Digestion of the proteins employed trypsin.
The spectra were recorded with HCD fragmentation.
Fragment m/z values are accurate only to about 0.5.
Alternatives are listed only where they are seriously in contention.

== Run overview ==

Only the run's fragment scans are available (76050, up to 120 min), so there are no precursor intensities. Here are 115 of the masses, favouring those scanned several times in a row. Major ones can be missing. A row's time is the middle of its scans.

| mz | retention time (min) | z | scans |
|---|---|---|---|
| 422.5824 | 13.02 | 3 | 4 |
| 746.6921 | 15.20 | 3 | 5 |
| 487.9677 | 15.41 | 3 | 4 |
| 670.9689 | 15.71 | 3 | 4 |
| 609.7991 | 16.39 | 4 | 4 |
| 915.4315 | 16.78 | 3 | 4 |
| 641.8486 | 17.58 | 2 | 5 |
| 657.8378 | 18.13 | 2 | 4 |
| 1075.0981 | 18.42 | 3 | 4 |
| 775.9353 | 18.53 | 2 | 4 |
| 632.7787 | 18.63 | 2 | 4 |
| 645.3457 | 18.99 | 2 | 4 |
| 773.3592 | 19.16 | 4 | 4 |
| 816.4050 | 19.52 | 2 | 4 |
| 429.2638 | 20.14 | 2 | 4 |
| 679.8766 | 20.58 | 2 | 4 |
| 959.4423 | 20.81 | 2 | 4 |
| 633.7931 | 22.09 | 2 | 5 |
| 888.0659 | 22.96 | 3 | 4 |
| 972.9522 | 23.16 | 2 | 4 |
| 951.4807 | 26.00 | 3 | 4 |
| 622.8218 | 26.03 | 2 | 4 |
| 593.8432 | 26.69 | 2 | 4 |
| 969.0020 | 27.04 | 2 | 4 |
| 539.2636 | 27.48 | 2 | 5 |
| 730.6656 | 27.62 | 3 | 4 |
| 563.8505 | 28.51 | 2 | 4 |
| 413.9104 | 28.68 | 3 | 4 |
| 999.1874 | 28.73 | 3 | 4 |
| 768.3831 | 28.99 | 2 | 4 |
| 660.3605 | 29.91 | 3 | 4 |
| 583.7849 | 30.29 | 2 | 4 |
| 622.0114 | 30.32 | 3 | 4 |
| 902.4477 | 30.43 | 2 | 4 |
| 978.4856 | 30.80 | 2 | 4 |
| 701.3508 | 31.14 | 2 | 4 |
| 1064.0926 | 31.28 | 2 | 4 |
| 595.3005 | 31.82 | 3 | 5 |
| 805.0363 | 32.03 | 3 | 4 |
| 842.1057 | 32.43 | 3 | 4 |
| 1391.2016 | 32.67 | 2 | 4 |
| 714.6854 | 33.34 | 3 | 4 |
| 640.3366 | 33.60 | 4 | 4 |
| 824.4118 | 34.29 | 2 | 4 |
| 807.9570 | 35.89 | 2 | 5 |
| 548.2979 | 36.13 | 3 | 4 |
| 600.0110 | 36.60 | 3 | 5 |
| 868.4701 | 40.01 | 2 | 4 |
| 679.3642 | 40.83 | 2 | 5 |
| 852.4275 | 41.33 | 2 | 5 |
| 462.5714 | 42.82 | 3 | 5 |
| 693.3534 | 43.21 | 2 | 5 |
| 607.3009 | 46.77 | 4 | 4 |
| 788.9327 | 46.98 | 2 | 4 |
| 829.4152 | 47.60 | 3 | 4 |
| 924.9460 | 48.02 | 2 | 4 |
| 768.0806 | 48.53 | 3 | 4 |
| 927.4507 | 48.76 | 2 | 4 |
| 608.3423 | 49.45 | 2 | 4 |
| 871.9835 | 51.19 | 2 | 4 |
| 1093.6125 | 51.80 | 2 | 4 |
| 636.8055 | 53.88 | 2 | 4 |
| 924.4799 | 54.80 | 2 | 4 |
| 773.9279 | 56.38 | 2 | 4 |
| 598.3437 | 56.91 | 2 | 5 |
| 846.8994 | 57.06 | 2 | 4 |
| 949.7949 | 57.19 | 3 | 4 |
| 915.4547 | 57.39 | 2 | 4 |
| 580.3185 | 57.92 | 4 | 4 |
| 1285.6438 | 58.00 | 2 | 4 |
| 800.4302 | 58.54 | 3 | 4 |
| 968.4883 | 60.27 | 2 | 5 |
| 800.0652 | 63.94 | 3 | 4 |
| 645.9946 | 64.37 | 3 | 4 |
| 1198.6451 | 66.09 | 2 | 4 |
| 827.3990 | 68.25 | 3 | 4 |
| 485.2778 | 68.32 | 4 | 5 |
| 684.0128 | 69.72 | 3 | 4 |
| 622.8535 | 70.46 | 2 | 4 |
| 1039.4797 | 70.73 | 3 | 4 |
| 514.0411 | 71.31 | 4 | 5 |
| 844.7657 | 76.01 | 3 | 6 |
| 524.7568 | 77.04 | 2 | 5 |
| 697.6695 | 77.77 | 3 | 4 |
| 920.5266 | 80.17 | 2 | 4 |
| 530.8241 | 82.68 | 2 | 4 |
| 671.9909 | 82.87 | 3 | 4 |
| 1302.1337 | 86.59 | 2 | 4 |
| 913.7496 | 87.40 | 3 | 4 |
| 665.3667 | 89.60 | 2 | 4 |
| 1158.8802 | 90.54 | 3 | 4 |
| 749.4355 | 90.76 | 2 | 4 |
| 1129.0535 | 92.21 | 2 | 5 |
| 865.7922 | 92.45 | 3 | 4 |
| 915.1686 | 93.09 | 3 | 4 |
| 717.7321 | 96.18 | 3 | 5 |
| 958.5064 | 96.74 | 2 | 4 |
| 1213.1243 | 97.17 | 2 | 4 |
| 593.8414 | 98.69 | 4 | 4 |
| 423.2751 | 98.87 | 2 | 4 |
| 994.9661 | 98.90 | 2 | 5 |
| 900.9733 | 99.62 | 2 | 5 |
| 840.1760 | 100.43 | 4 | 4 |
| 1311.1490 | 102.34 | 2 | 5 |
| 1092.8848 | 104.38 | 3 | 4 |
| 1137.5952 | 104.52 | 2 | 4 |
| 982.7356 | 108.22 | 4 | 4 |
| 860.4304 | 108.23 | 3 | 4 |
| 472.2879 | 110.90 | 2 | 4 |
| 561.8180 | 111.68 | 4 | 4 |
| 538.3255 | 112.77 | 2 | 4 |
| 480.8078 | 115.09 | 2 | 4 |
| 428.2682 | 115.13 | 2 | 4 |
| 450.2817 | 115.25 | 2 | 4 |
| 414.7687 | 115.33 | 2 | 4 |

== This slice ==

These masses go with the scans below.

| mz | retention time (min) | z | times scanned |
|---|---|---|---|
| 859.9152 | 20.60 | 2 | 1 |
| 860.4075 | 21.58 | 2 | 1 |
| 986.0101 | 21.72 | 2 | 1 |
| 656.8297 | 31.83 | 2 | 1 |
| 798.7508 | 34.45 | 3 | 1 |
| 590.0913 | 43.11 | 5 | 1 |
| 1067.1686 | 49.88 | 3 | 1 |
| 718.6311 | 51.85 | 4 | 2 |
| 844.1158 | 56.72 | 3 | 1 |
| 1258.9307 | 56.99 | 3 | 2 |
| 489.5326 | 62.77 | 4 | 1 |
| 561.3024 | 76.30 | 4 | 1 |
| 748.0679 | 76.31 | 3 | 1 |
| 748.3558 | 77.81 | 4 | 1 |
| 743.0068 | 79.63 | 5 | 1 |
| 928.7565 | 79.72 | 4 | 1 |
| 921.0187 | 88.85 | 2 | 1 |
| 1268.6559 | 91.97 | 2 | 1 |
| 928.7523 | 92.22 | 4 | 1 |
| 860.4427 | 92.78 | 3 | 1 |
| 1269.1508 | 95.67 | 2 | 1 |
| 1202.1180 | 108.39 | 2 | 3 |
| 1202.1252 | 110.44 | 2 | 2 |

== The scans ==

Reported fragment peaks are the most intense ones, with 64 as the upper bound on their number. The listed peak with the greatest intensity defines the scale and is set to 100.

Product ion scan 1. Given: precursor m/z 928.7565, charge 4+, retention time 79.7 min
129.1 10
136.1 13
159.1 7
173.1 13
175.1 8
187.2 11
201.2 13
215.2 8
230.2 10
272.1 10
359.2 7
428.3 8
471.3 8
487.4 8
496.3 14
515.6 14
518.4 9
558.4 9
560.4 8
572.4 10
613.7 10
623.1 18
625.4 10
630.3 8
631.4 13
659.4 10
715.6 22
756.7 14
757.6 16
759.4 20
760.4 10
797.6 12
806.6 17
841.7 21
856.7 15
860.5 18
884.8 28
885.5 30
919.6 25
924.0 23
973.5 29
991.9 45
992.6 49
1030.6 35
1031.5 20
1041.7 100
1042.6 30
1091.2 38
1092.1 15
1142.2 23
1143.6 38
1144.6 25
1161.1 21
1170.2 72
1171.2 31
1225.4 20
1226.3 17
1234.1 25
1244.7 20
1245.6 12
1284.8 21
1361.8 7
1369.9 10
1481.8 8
Fragment annotation: 359.2 y3, 496.3 y4, 625.4 y5, 1481.8 y13, 841.7 y15++, 884.8 y16++, 991.9 y18++, 1041.7 y19++, 1091.2 y20++, 1170.2 y22++, 1234.1 y23++, 1284.8 y24++, 1369.9 y26++, 201.2 b2, 973.5 b27+++, 129.1 y1-H2O, 1161.1 y22-H2O++, 173.1 a2
Suggested sequence: SLFK[+43.0058]LQTLGLTQGTVVTISAEGEDEQKAVEHLVK [75%]

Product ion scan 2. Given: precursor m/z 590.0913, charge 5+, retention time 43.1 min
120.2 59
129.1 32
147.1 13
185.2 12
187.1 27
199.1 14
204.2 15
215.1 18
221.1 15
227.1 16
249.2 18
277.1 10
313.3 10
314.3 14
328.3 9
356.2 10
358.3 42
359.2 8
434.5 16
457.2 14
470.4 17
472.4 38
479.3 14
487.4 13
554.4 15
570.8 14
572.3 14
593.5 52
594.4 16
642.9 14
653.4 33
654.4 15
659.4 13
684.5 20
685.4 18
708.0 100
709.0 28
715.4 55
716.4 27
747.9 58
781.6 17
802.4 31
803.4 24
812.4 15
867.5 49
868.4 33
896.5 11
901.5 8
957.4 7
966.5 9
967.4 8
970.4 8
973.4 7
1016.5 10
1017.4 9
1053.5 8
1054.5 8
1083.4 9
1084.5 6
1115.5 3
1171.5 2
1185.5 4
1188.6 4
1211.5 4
Fragment annotation: 147.1 y1, 204.2 y2, 896.5 y8, 1188.6 y10, 659.4 y11++, 708.0 y12++, 781.6 y13++, 957.4 b9, 479.3 b9++, 1185.5 b11, 593.5 b11++, 642.9 b12++, 129.1 y1-H2O, 187.1 y2-NH3, 314.3 y3-H2O, 1171.5 y10-NH3, 1053.5 b10-NH3, 684.5 b13-H2O++ or b18+++, 120.2 immonium F
Suggested sequence: GHKAGEEFTIDVTFPEEYHAENLKGK [90%]

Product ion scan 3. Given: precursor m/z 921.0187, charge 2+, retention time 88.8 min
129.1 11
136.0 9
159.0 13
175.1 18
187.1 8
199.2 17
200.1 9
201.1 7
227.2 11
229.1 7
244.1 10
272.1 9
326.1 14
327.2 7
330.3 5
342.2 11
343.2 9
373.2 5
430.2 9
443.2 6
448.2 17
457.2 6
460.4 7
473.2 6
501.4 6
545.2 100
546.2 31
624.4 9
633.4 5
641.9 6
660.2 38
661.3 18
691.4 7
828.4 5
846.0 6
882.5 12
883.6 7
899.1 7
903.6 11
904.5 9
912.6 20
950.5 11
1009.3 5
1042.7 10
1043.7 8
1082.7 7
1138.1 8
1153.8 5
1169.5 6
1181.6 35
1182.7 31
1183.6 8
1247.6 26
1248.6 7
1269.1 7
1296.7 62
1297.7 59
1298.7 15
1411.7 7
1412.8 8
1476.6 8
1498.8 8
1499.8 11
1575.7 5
Fragment annotation: 175.1 y1, 460.4 y4, 882.5 y8, 1082.7 y10, 1181.6 y11, 1296.7 y12, 1411.7 y13, 1498.8 y14, 430.2 b3, 545.2 b4, 660.2 b5, 1169.5 b10, 641.9 b11++, 691.4 b12++, 229.1 y2-NH3, 330.3 y3-NH3, 443.2 y4-NH3, 326.1 b2-NH3, 828.4 b7-H2O, 546.2 b4 13C, 661.3 b5 13C, 883.6 y8 13C, 1182.7 y11 13C, 1297.7 y12 13C, 1412.8 y13 13C
Suggested sequence: WRSN[+0.9840]DVSLPILVLTAR [99%]

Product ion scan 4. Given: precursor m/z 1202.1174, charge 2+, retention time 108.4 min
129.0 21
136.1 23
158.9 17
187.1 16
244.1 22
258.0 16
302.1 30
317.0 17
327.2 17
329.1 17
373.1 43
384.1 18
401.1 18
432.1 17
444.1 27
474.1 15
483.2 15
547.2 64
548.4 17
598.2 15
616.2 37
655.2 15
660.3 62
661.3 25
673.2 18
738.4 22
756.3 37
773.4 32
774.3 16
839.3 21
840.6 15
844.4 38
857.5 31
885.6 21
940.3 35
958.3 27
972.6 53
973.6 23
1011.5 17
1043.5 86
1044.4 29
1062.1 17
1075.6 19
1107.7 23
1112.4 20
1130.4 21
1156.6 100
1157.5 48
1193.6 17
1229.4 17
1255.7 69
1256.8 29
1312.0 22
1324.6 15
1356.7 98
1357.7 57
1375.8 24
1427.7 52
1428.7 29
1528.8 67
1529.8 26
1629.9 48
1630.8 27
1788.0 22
Fragment annotation: 317.0 y3, 547.2 y5, 660.3 y6, 773.4 y7, 844.4 y8, 972.6 y9, 1043.5 y10, 1156.6 y11, 1255.7 y12, 1356.7 y13, 1427.7 y14, 1528.8 y15, 1629.9 y16, 1788.0 y18, 187.1 b2, 302.1 b3, 373.1 b4, 444.1 b5, 616.2 b7, 673.2 b8, 129.0 y1-H2O, 885.6 y18-H2O++, 483.2 b6-H2O, 598.2 b7-H2O, 655.2 b8-H2O, 756.3 b9-H2O, 958.3 b11-H2O, 1130.4 b13-H2O, 1229.4 b14-H2O, 158.9 a2, 548.4 y5 13C, 661.3 y6 13C, 973.6 y9 13C, 1044.4 y10 13C, 1157.5 y11 13C, 1256.8 y12 13C, 1357.7 y13 13C, 1428.7 y14 13C, 1529.8 y15 13C, 1630.8 y16 13C
Suggested sequence: AN[+0.9840]DAAGDGTTTATVLAQAIITEGLK [95%]

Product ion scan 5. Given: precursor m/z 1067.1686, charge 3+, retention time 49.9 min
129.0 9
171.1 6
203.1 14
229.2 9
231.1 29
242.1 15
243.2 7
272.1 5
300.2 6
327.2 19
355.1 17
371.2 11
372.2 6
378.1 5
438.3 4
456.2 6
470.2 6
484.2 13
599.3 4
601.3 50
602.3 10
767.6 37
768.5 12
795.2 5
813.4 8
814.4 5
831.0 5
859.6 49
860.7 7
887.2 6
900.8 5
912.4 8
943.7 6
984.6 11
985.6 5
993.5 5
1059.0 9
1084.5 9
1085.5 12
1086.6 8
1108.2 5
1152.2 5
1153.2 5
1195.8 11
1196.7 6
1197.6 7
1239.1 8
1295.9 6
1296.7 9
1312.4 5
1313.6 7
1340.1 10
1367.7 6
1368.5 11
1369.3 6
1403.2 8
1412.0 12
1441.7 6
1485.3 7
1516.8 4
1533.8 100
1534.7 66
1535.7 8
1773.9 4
Fragment annotation: 438.3 y3, 813.4 y7, 912.4 y8, 1084.5 y10, 1197.6 y11, 599.3 y11++, 1441.7 y13, 1773.9 y17, 1152.2 y22++, 1195.8 y23++, 1239.1 y24++, 1340.1 y26++, 1368.5 y27++, 1412.0 y28++, 1485.3 y29++, 231.1 b2, 378.1 b3, 1313.6 b13, 129.0 y1-H2O, 203.1 a2, 1085.5 a11, 814.4 y7 13C
Suggested sequence: TEFSGSNSSSETVLSSSAQ[+0.9840]DITAVNSSSYKK [80%]; or TEFSGSNSSSETVLSSSAQDITAVN[+0.9840]SSSYKK [5%]
The doubt is over which residue is modified.

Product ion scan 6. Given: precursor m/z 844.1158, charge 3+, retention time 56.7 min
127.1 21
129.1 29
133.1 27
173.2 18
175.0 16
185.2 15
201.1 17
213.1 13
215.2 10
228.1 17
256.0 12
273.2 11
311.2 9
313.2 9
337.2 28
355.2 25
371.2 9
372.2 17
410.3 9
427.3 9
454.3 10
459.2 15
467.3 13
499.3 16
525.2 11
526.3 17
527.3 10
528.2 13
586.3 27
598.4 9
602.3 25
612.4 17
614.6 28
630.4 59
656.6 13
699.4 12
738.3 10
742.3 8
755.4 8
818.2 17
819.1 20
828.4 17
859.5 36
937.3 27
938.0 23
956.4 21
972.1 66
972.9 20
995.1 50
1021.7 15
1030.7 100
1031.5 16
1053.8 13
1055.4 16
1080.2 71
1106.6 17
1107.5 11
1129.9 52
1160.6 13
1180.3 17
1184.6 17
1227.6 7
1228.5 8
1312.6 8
Fragment annotation: 175.0 y1, 499.3 y4, 586.3 y5, 699.4 y6, 828.4 y7, 956.4 y8, 1184.6 y10, 1312.6 y11, 859.5 y15++, 995.1 y18++, 1030.7 y19++, 1080.2 y20++, 1129.9 y21++, 1180.3 y22++, 273.2 b2, 372.2 b3, 256.0 b2-NH3, 355.2 b3-NH3, 454.3 b4-NH3, 525.2 b5-NH3, 528.2 b11++ or y9++, 738.3 y12++ or b14++, 1055.4 b11 or y9
Suggested sequence: K[+43.0058]TVVADGVGQGYKEVQEISPNLR [80%]; or [+43.0058]-KTVVADGVGQGYKEVQEISPNLR [5%]
The doubt is over which residue is modified.

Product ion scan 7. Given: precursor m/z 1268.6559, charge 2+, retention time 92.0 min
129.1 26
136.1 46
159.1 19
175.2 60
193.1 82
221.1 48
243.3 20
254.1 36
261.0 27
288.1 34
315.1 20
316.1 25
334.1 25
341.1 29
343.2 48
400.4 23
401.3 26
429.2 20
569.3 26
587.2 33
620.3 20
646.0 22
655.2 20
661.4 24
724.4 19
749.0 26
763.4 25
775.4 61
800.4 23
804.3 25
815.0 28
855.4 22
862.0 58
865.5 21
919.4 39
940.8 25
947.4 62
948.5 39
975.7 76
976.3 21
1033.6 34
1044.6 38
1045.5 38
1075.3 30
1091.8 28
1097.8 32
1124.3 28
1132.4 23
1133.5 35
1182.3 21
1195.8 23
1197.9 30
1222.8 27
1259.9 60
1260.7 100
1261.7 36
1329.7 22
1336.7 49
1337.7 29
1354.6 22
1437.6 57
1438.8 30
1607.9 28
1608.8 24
Fragment annotation: 175.2 y1, 288.1 y2, 401.3 y3, 661.4 y5, 775.4 y6, 947.4 y8, 1222.8 y10, 1336.7 y12, 1437.6 y13, 1607.9 y15, 804.3 y15++, 862.0 y16++, 919.4 y17++, 975.7 y18++, 1097.8 y20++, 1133.5 y21++, 159.1 b2, 343.2 b4, 587.2 b6, 254.1 b3-H2O, 315.1 a4, 1259.9 p-H2O++, 948.5 y8 13C, 1337.7 y12 13C, 1438.8 y13 13C, 1608.8 y15 13C
Suggested sequence: GTIAEDLNDGLTGGFKGDNFLLIR [99%]

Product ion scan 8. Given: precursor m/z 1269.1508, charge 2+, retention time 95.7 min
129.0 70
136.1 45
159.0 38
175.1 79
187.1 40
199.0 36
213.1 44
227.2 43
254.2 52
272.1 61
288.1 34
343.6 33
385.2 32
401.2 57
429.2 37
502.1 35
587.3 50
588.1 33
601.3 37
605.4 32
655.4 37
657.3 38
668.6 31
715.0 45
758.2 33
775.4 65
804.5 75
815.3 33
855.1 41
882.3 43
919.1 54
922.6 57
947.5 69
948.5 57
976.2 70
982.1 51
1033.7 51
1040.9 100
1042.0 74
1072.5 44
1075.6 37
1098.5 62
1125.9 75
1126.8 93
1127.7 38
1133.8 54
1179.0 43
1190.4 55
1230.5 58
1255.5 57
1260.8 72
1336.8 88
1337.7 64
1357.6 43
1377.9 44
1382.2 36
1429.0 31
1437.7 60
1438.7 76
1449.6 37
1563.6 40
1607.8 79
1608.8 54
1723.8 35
Relative to scan 7, the neutral mass is about 0.99 Da heavier. Recurring here: that scan's y3, y6, y8, y12, y13, y15, y15++ and y21++.
Fragment annotation: 175.1 y1, 288.1 y2, 401.2 y3, 775.4 y6, 947.5 y8, 1075.6 y9, 1336.8 y12, 1437.7 y13, 1607.8 y15, 804.5 y15++, 976.2 y18++, 1033.7 y19++, 1133.8 y21++, 159.0 b2, 272.1 b3, 587.3 b6, 815.3 b8, 1337.7 y12 13C, 1608.8 y15 13C
Suggested sequence: GTIAEDLN[+0.9840]DGLTGGFKGDNFLLIR [90%]

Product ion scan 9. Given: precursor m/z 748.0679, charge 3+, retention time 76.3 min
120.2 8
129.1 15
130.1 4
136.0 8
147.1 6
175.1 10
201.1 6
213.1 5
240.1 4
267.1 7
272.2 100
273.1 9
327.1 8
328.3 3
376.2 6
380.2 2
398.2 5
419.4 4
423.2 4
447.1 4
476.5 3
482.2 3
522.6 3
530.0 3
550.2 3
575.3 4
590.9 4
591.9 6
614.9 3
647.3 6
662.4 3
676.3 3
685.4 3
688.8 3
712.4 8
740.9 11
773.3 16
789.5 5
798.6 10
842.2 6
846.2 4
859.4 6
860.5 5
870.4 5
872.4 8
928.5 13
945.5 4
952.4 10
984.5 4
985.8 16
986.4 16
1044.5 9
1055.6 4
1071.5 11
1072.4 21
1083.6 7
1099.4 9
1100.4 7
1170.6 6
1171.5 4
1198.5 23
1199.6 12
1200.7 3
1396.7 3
Fragment annotation: 175.1 y1, 272.2 y2, 647.3 y5, 846.2 y7, 1044.5 y9, 522.6 y9++, 213.1 b2, 952.4 b8, 1099.4 b9, 1198.5 b10, 1396.7 b12, 798.6 b14++, 928.5 b16++, 986.4 b17++, 423.2 b4-H2O, 120.2 immonium F, 136.0 immonium Y, 1100.4 b9 13C, 1199.6 b10 13C
Suggested sequence: DPIDRIIEFVPTKAPYDPR [99%]

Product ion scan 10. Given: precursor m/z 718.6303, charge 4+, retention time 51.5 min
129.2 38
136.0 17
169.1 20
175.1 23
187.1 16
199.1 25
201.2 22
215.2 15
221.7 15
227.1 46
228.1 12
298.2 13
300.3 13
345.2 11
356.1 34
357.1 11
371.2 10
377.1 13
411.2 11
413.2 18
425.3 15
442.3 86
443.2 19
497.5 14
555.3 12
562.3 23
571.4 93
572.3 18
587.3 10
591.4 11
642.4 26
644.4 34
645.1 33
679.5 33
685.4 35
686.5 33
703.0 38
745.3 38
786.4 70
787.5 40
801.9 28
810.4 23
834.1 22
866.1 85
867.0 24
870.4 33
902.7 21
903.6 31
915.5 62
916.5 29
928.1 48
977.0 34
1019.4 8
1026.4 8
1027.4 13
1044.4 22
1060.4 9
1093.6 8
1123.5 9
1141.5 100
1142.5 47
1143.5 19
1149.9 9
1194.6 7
Fragment annotation: 175.1 y1, 345.2 y3, 442.3 y4, 221.7 y4++, 555.3 y5, 642.4 y6, 786.4 y8, 915.5 y9, 1044.4 y10, 1141.5 y11, 571.4 y11++, 745.3 b13++, 497.5 b13+++, 801.9 b14++, 866.1 b15++, 425.3 y4-NH3, 1026.4 y10-H2O, 1027.4 y10-NH3, 1123.5 y11-H2O, 562.3 b4-H2O or y11-H2O++, 443.2 y4 13C, 787.5 y8 13C, 916.5 y9 13C, 1142.5 y11 13C
Suggested sequence: FM[+15.9949]REQSKPVTIVGLQPEEGSSIPGIR [90%]

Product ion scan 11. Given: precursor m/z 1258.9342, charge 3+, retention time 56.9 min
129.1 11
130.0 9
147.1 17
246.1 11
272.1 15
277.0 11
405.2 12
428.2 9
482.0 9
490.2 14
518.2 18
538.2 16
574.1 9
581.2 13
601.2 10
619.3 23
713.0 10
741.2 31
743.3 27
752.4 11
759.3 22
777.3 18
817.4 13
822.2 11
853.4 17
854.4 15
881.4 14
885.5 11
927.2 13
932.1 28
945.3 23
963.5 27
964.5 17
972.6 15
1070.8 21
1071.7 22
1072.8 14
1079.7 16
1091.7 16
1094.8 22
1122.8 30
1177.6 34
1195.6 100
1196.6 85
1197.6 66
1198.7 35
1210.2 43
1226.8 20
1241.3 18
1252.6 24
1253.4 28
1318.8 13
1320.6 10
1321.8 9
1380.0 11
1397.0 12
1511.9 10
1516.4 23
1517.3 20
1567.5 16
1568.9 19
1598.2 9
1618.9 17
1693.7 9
Fragment annotation: 147.1 y1, 246.1 y2, 538.2 y4, 752.4 y6, 932.1 y16++, 1516.4 y26++, 1598.2 y27++, 743.3 b6, 817.4 b14++, 1511.9 b26++, 1618.9 b28++, 1079.7 b28+++, 1122.8 b29+++, 1210.2 b31+++, 129.1 y1-H2O, 1252.6 p-H2O+++
Suggested sequence: AEELHYPQGEHRADYDREALLGVQEDVDEYVK selected as M+1 [90%]

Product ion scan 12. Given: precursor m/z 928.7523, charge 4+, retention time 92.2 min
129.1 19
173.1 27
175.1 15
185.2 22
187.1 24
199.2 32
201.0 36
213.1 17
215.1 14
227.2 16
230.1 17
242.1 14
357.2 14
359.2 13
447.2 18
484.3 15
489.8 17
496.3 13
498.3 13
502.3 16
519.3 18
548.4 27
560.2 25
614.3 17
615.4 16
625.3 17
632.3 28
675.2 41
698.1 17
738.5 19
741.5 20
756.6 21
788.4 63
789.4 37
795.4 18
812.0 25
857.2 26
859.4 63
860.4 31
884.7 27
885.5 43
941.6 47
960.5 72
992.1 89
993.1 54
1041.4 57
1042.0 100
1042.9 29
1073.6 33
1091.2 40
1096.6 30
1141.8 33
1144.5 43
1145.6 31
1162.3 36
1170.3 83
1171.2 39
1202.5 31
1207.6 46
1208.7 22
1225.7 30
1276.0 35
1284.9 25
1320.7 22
Fragment annotation: 359.2 y3, 496.3 y4, 625.3 y5, 795.4 y7, 741.5 y13++, 941.6 y17++, 992.1 y18++, 1041.4 y19++, 1091.2 y20++, 1141.8 y21++, 1170.3 y22++, 1284.9 y24++, 201.0 b2, 519.3 b4, 632.3 b5, 129.1 y1-H2O, 502.3 b4-NH3, 614.3 b5-H2O, 173.1 a2, 1144.5 b22++ or b10
Suggested sequence: SLFK[+43.0058]LQTLGLTQGTVVTISAEGEDEQKAVEHLVK [85%]

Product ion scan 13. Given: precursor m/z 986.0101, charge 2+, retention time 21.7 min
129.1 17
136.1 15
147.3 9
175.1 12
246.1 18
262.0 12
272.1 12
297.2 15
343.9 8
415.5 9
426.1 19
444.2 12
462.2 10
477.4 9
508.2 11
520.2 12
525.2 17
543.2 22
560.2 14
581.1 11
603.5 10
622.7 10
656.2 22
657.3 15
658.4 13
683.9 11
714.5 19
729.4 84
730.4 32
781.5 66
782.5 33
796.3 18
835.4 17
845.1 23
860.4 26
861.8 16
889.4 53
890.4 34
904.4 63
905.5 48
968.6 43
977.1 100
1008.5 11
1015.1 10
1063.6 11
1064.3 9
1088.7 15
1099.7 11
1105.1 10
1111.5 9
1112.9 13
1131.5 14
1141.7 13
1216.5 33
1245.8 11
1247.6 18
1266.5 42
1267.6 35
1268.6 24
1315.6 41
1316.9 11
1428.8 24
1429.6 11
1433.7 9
Fragment annotation: 860.4 y7, 1216.5 y10, 1315.6 y11, 1428.8 y12, 444.2 b4, 543.2 b5, 656.2 b6, 1111.5 b10, 129.1 y1-H2O, 297.2 b3-H2O, 426.1 b4-H2O, 525.2 b5-H2O, 977.1 p-H2O++, 1429.6 y12 13C
Suggested sequence: EGQEVIVQIDKEERGNK [99%]

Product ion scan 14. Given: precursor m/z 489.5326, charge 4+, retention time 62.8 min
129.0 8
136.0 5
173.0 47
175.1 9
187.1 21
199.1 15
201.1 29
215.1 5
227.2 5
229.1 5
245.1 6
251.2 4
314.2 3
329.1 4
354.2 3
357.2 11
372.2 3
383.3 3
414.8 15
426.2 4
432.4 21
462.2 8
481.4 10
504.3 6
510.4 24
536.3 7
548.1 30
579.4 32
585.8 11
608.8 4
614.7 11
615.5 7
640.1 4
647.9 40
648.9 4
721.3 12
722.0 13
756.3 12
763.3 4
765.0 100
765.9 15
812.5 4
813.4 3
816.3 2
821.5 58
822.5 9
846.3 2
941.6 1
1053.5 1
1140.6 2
Fragment annotation: 175.1 y1, 357.2 y5++, 414.8 y6++, 536.3 y8++, 579.4 y9++, 647.9 y10++, 432.4 y10+++, 721.3 y11++, 481.4 y11+++, 765.0 y12++, 510.4 y12+++, 821.5 y13++, 548.1 y13+++, 585.8 y14+++, 614.7 y15+++, 201.1 b2, 314.2 b3, 812.5 y13-H2O++, 173.0 a2, 756.3 b13++ or y12-H2O++
Suggested sequence: LSIISFHSLEDRIVK[+42.0106]R [85%]

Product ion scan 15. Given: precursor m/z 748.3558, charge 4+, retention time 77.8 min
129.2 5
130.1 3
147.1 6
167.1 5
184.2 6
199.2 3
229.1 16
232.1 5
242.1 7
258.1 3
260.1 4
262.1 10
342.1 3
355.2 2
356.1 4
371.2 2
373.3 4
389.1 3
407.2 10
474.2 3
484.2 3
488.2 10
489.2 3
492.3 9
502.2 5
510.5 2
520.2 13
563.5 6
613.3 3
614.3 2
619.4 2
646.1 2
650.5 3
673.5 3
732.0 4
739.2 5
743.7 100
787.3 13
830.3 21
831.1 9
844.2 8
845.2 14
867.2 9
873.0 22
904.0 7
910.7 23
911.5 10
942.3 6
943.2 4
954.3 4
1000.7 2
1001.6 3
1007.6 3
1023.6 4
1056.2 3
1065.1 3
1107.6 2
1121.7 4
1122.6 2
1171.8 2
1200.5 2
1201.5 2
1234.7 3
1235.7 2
Fragment annotation: 147.1 y1, 262.1 y2, 488.2 y4, 619.4 y5, 844.2 y14++, 830.3 y21+++, 873.0 y22+++, 910.7 y23+++, 260.1 b2, 1200.5 b10, 129.2 y1-H2O, 1201.5 y10-H2O, 242.1 b2-H2O, 355.2 b3-H2O, 356.1 b3-NH3, 484.2 b4-NH3, 613.3 b5-NH3, 232.1 a2, 489.2 y4 13C
Suggested sequence: QMLQEMGREPTPEELAERMLMPEDK selected as M+2 [95%]

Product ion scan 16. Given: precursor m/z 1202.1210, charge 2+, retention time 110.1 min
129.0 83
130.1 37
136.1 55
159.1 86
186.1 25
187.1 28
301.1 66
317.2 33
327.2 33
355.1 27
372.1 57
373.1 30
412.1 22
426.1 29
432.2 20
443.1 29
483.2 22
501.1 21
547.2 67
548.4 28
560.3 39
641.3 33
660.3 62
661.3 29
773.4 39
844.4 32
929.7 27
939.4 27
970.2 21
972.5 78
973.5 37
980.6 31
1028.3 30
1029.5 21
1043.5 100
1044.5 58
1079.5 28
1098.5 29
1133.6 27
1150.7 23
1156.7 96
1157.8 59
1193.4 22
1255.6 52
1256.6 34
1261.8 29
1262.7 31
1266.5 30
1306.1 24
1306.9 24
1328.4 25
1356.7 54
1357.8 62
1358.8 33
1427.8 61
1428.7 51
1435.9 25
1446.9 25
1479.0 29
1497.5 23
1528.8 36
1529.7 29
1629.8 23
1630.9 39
Fragment annotation: 317.2 y3, 547.2 y5, 660.3 y6, 773.4 y7, 844.4 y8, 972.5 y9, 1043.5 y10, 1156.7 y11, 1255.6 y12, 1356.7 y13, 1427.8 y14, 1528.8 y15, 1629.8 y16, 980.6 y20++, 186.1 b2, 301.1 b3, 372.1 b4, 443.1 b5, 129.0 y1-H2O, 355.1 b4-NH3, 426.1 b5-NH3, 483.2 b6-NH3, 1028.3 b12-H2O, 1193.4 p-NH3++, 548.4 y5 13C, 661.3 y6 13C, 973.5 y9 13C, 1029.5 b12-H2O 13C, 1044.5 y10 13C, 1157.8 y11 13C, 1256.6 y12 13C, 1428.7 y14 13C, 1529.7 y15 13C
Suggested sequence: ANDAAGDGTTTATVLAQAIITEGLK selected as M+1 [80%]; or ANDAAGDGTTTATVLAQ[+0.9840]AIITEGLK [10%]
The extra dalton could be deamidation or an isotope peak.

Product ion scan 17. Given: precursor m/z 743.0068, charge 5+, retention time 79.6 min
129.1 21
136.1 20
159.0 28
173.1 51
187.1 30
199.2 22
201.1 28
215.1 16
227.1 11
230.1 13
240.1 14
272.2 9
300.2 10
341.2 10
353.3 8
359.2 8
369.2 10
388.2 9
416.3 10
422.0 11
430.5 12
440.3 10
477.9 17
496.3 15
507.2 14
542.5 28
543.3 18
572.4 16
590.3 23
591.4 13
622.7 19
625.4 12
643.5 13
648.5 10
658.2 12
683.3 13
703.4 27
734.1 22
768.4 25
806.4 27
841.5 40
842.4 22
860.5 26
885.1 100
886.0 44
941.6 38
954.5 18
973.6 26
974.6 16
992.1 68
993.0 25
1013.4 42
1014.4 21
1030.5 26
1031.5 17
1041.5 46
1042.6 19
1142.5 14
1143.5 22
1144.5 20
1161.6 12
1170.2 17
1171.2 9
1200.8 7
Compared with scan 12, the neutral mass is about 0.98 Da lighter. Shared peaks include that scan's b2, y3, y4, y5, y17++, y18++, y19++ and y22++.
Fragment annotation: 359.2 y3, 496.3 y4, 625.4 y5, 648.5 y11++, 841.5 y15++, 885.1 y16++, 941.6 y17++, 992.1 y18++, 1041.5 y19++, 1170.2 y22++, 201.1 b2, 860.5 b7, 973.6 b8, 1030.5 b9, 572.4 b10++, 129.1 y1-H2O, 173.1 a2, 974.6 b8 13C, 1031.5 b9 13C
Suggested sequence: SLFK[+42.0470]LQTLGLTQGTVVTISAEGEDEQKAVEHLVK [85%]

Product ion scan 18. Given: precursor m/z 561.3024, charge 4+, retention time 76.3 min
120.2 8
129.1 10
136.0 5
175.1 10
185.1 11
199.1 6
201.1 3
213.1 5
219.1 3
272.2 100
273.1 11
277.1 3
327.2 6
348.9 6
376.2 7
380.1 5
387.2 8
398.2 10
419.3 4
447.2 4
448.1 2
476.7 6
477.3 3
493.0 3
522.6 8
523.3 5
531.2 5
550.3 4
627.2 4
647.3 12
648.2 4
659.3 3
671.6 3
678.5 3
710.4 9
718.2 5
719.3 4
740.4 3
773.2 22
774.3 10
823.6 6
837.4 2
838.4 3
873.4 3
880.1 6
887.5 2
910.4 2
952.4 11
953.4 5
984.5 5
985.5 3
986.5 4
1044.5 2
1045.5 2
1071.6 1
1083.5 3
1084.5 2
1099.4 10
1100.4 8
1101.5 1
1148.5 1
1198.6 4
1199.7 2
Same neutral mass as scan 9, in a different charge state and at about the same time. Shared peaks include that scan's b2, b8, b9, b10, y1, y2, y5 and y9.
Fragment annotation: 175.1 y1, 272.2 y2, 387.2 y3, 647.3 y5, 718.2 y6, 1044.5 y9, 213.1 b2, 952.4 b8, 476.7 b8++, 1099.4 b9, 1198.6 b10, 185.1 a2, 710.4 b6 or y12++, 120.2 immonium F, 136.0 immonium Y, 953.4 b8 13C, 1045.5 y9 13C, 1100.4 b9 13C, 1199.7 b10 13C
Suggested sequence: DPIDRIIEFVPTKAPYDPR [99%]

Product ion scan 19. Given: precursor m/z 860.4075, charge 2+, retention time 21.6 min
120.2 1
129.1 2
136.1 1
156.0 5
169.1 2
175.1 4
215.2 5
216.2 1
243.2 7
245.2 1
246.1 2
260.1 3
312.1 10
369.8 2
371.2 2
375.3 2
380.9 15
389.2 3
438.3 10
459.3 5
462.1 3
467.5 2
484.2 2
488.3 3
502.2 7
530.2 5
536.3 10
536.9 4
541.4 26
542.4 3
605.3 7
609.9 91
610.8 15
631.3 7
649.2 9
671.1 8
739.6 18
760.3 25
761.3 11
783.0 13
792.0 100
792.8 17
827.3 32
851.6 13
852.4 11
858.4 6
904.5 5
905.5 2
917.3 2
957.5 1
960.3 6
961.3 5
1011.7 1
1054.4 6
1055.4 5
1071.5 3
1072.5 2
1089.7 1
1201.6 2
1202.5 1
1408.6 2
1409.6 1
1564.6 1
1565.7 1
Fragment annotation: 156.0 y1, 760.3 y5, 536.3 y8++, 609.9 y9++, 739.6 y12++, 243.2 b2, 502.2 b5, 649.2 b6, 960.3 b9, 1408.6 b12, 1564.6 b13, 783.0 b13++, 858.4 y6-NH3, 1054.4 y8-NH3, 1201.6 y9-NH3, 484.2 b5-H2O, 827.3 b8-H2O, 215.2 a2, 312.1 y2 or b3-H2O, 851.6 p-H2O++, 852.4 p-NH3++, 761.3 y5 13C, 1055.4 y8-NH3 13C, 1202.5 y9-NH3 13C, 1409.6 b12 13C, 1565.7 b13 13C
Suggested sequence: IESGDFPVN[+0.9840]EYRRH [99%]

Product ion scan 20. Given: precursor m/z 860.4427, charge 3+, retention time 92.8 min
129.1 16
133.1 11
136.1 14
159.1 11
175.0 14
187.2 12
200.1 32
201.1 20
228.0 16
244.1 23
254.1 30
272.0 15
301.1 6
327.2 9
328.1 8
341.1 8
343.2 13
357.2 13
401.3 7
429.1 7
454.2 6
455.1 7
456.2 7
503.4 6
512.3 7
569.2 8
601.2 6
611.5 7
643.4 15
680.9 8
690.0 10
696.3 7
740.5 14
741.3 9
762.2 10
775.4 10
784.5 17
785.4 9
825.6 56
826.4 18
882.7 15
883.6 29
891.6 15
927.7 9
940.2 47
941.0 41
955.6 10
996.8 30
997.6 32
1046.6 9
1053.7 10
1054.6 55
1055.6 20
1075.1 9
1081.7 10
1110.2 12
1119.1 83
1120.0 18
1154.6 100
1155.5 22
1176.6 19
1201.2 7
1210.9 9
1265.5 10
Fragment annotation: no assignments
Suggested sequence: none found

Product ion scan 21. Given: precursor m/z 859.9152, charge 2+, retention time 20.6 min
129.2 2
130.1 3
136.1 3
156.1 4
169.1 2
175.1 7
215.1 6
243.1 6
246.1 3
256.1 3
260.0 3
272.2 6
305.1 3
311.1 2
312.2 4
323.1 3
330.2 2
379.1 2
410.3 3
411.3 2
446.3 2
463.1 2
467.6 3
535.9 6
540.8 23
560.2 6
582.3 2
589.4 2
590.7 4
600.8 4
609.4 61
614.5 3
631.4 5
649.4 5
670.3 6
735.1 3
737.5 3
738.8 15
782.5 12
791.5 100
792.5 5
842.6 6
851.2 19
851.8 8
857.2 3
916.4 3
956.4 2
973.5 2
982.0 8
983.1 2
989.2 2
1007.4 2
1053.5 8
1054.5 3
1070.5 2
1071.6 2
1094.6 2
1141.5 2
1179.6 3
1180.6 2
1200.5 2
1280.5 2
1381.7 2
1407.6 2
Compared with scan 19, this peptide measures about 0.98 Da lighter. Recurring here: that scan's b2, y1 and y8++.
Fragment annotation: 156.1 y1, 973.5 y7, 535.9 y8++, 609.4 y9++, 738.8 y12++, 243.1 b2, 330.2 b3, 1407.6 b12, 782.5 b13++, 956.4 y7-NH3, 1053.5 y8-NH3, 1071.6 b10-NH3, 215.1 a2, 851.2 p-H2O++, 136.1 immonium Y, 1054.5 y8-NH3 13C
Suggested sequence: IESGDFPVNEYRRH [99%]

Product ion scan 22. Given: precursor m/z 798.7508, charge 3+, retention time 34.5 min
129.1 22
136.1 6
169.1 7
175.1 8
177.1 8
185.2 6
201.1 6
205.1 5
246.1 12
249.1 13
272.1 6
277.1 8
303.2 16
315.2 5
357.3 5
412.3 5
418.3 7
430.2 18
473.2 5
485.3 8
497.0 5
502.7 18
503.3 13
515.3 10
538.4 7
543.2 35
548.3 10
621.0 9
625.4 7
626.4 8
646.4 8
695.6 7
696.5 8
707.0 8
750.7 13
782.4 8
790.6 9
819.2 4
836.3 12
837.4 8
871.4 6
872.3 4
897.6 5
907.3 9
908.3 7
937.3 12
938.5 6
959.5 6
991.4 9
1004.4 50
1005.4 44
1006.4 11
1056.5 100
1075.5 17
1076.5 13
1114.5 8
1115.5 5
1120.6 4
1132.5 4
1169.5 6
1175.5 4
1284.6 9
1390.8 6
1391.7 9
Fragment annotation: 175.1 y1, 246.1 y2, 836.3 y8, 907.3 y9, 1004.4 y10, 502.7 y10++, 538.4 y11++, 707.0 y21+++, 277.1 b2, 991.4 b9, 1390.8 b13, 937.3 b19++, 819.2 y8-NH3, 249.1 a2, 1075.5 y11 or b21++, 136.1 immonium Y, 837.4 y8 13C
Suggested sequence: LYTALRGTDKTVAPAGGEAFEAR [90%]

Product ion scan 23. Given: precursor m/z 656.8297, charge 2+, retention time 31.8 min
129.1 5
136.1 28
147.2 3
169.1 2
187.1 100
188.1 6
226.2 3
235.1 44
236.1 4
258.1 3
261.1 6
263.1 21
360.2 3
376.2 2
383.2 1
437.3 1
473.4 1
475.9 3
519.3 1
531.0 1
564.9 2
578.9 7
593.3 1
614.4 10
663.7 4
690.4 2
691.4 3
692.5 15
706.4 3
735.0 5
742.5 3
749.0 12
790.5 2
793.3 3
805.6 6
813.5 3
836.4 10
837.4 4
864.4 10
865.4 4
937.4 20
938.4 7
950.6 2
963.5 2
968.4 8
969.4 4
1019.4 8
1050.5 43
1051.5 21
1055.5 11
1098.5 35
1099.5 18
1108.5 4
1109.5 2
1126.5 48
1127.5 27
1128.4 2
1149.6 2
Fragment annotation: 187.1 y2, 258.1 y3, 836.4 y8, 937.4 y9, 1050.5 y10, 1149.6 y11, 263.1 b2, 376.2 b3, 690.4 b6, 968.4 b8, 1055.5 b9, 1126.5 b10, 169.1 y2-H2O, 1108.5 b10-H2O, 235.1 a2, 1098.5 a10, 837.4 y8 13C, 938.4 y9 13C, 969.4 b8 13C, 1051.5 y10 13C, 1127.5 b10 13C
Suggested sequence: YVLTGRYDSAPA [99%]

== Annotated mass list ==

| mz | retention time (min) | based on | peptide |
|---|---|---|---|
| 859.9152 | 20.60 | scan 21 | IESGDFPVNEYRRH |
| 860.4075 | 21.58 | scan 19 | IESGDFPVN[+0.9840]EYRRH |
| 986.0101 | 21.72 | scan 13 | EGQEVIVQIDKEERGNK |
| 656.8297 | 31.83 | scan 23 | YVLTGRYDSAPA |
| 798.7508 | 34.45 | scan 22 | LYTALRGTDKTVAPAGGEAFEAR |
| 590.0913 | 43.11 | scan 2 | GHKAGEEFTIDVTFPEEYHAENLKGK |
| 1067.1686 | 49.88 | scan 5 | TEFSGSNSSSETVLSSSAQ[+0.9840]DITAVNSSSYKK (site uncertain) |
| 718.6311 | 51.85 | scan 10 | FM[+15.9949]REQSKPVTIVGLQPEEGSSIPGIR |
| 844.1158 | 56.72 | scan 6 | K[+43.0058]TVVADGVGQGYKEVQEISPNLR (site uncertain) |
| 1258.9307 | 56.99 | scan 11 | AEELHYPQGEHRADYDREALLGVQEDVDEYVK selected as M+1 |
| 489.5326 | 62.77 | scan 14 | LSIISFHSLEDRIVK[+42.0106]R |
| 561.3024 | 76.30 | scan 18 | DPIDRIIEFVPTKAPYDPR |
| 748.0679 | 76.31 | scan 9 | DPIDRIIEFVPTKAPYDPR |
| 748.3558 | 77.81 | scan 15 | QMLQEMGREPTPEELAERMLMPEDK selected as M+2 |
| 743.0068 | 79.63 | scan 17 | SLFK[+42.0470]LQTLGLTQGTVVTISAEGEDEQKAVEHLVK |
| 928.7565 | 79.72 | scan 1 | SLFK[+43.0058]LQTLGLTQGTVVTISAEGEDEQKAVEHLVK (uncertain) |
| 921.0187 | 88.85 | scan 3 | WRSN[+0.9840]DVSLPILVLTAR |
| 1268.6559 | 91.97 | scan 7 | GTIAEDLNDGLTGGFKGDNFLLIR |
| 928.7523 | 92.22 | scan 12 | SLFK[+43.0058]LQTLGLTQGTVVTISAEGEDEQKAVEHLVK |
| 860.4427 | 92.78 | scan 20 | unlabelled |
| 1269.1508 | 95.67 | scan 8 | GTIAEDLN[+0.9840]DGLTGGFKGDNFLLIR |
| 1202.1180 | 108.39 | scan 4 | AN[+0.9840]DAAGDGTTTATVLAQAIITEGLK |
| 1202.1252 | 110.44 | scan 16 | ANDAAGDGTTTATVLAQAIITEGLK selected as M+1 (uncertain) |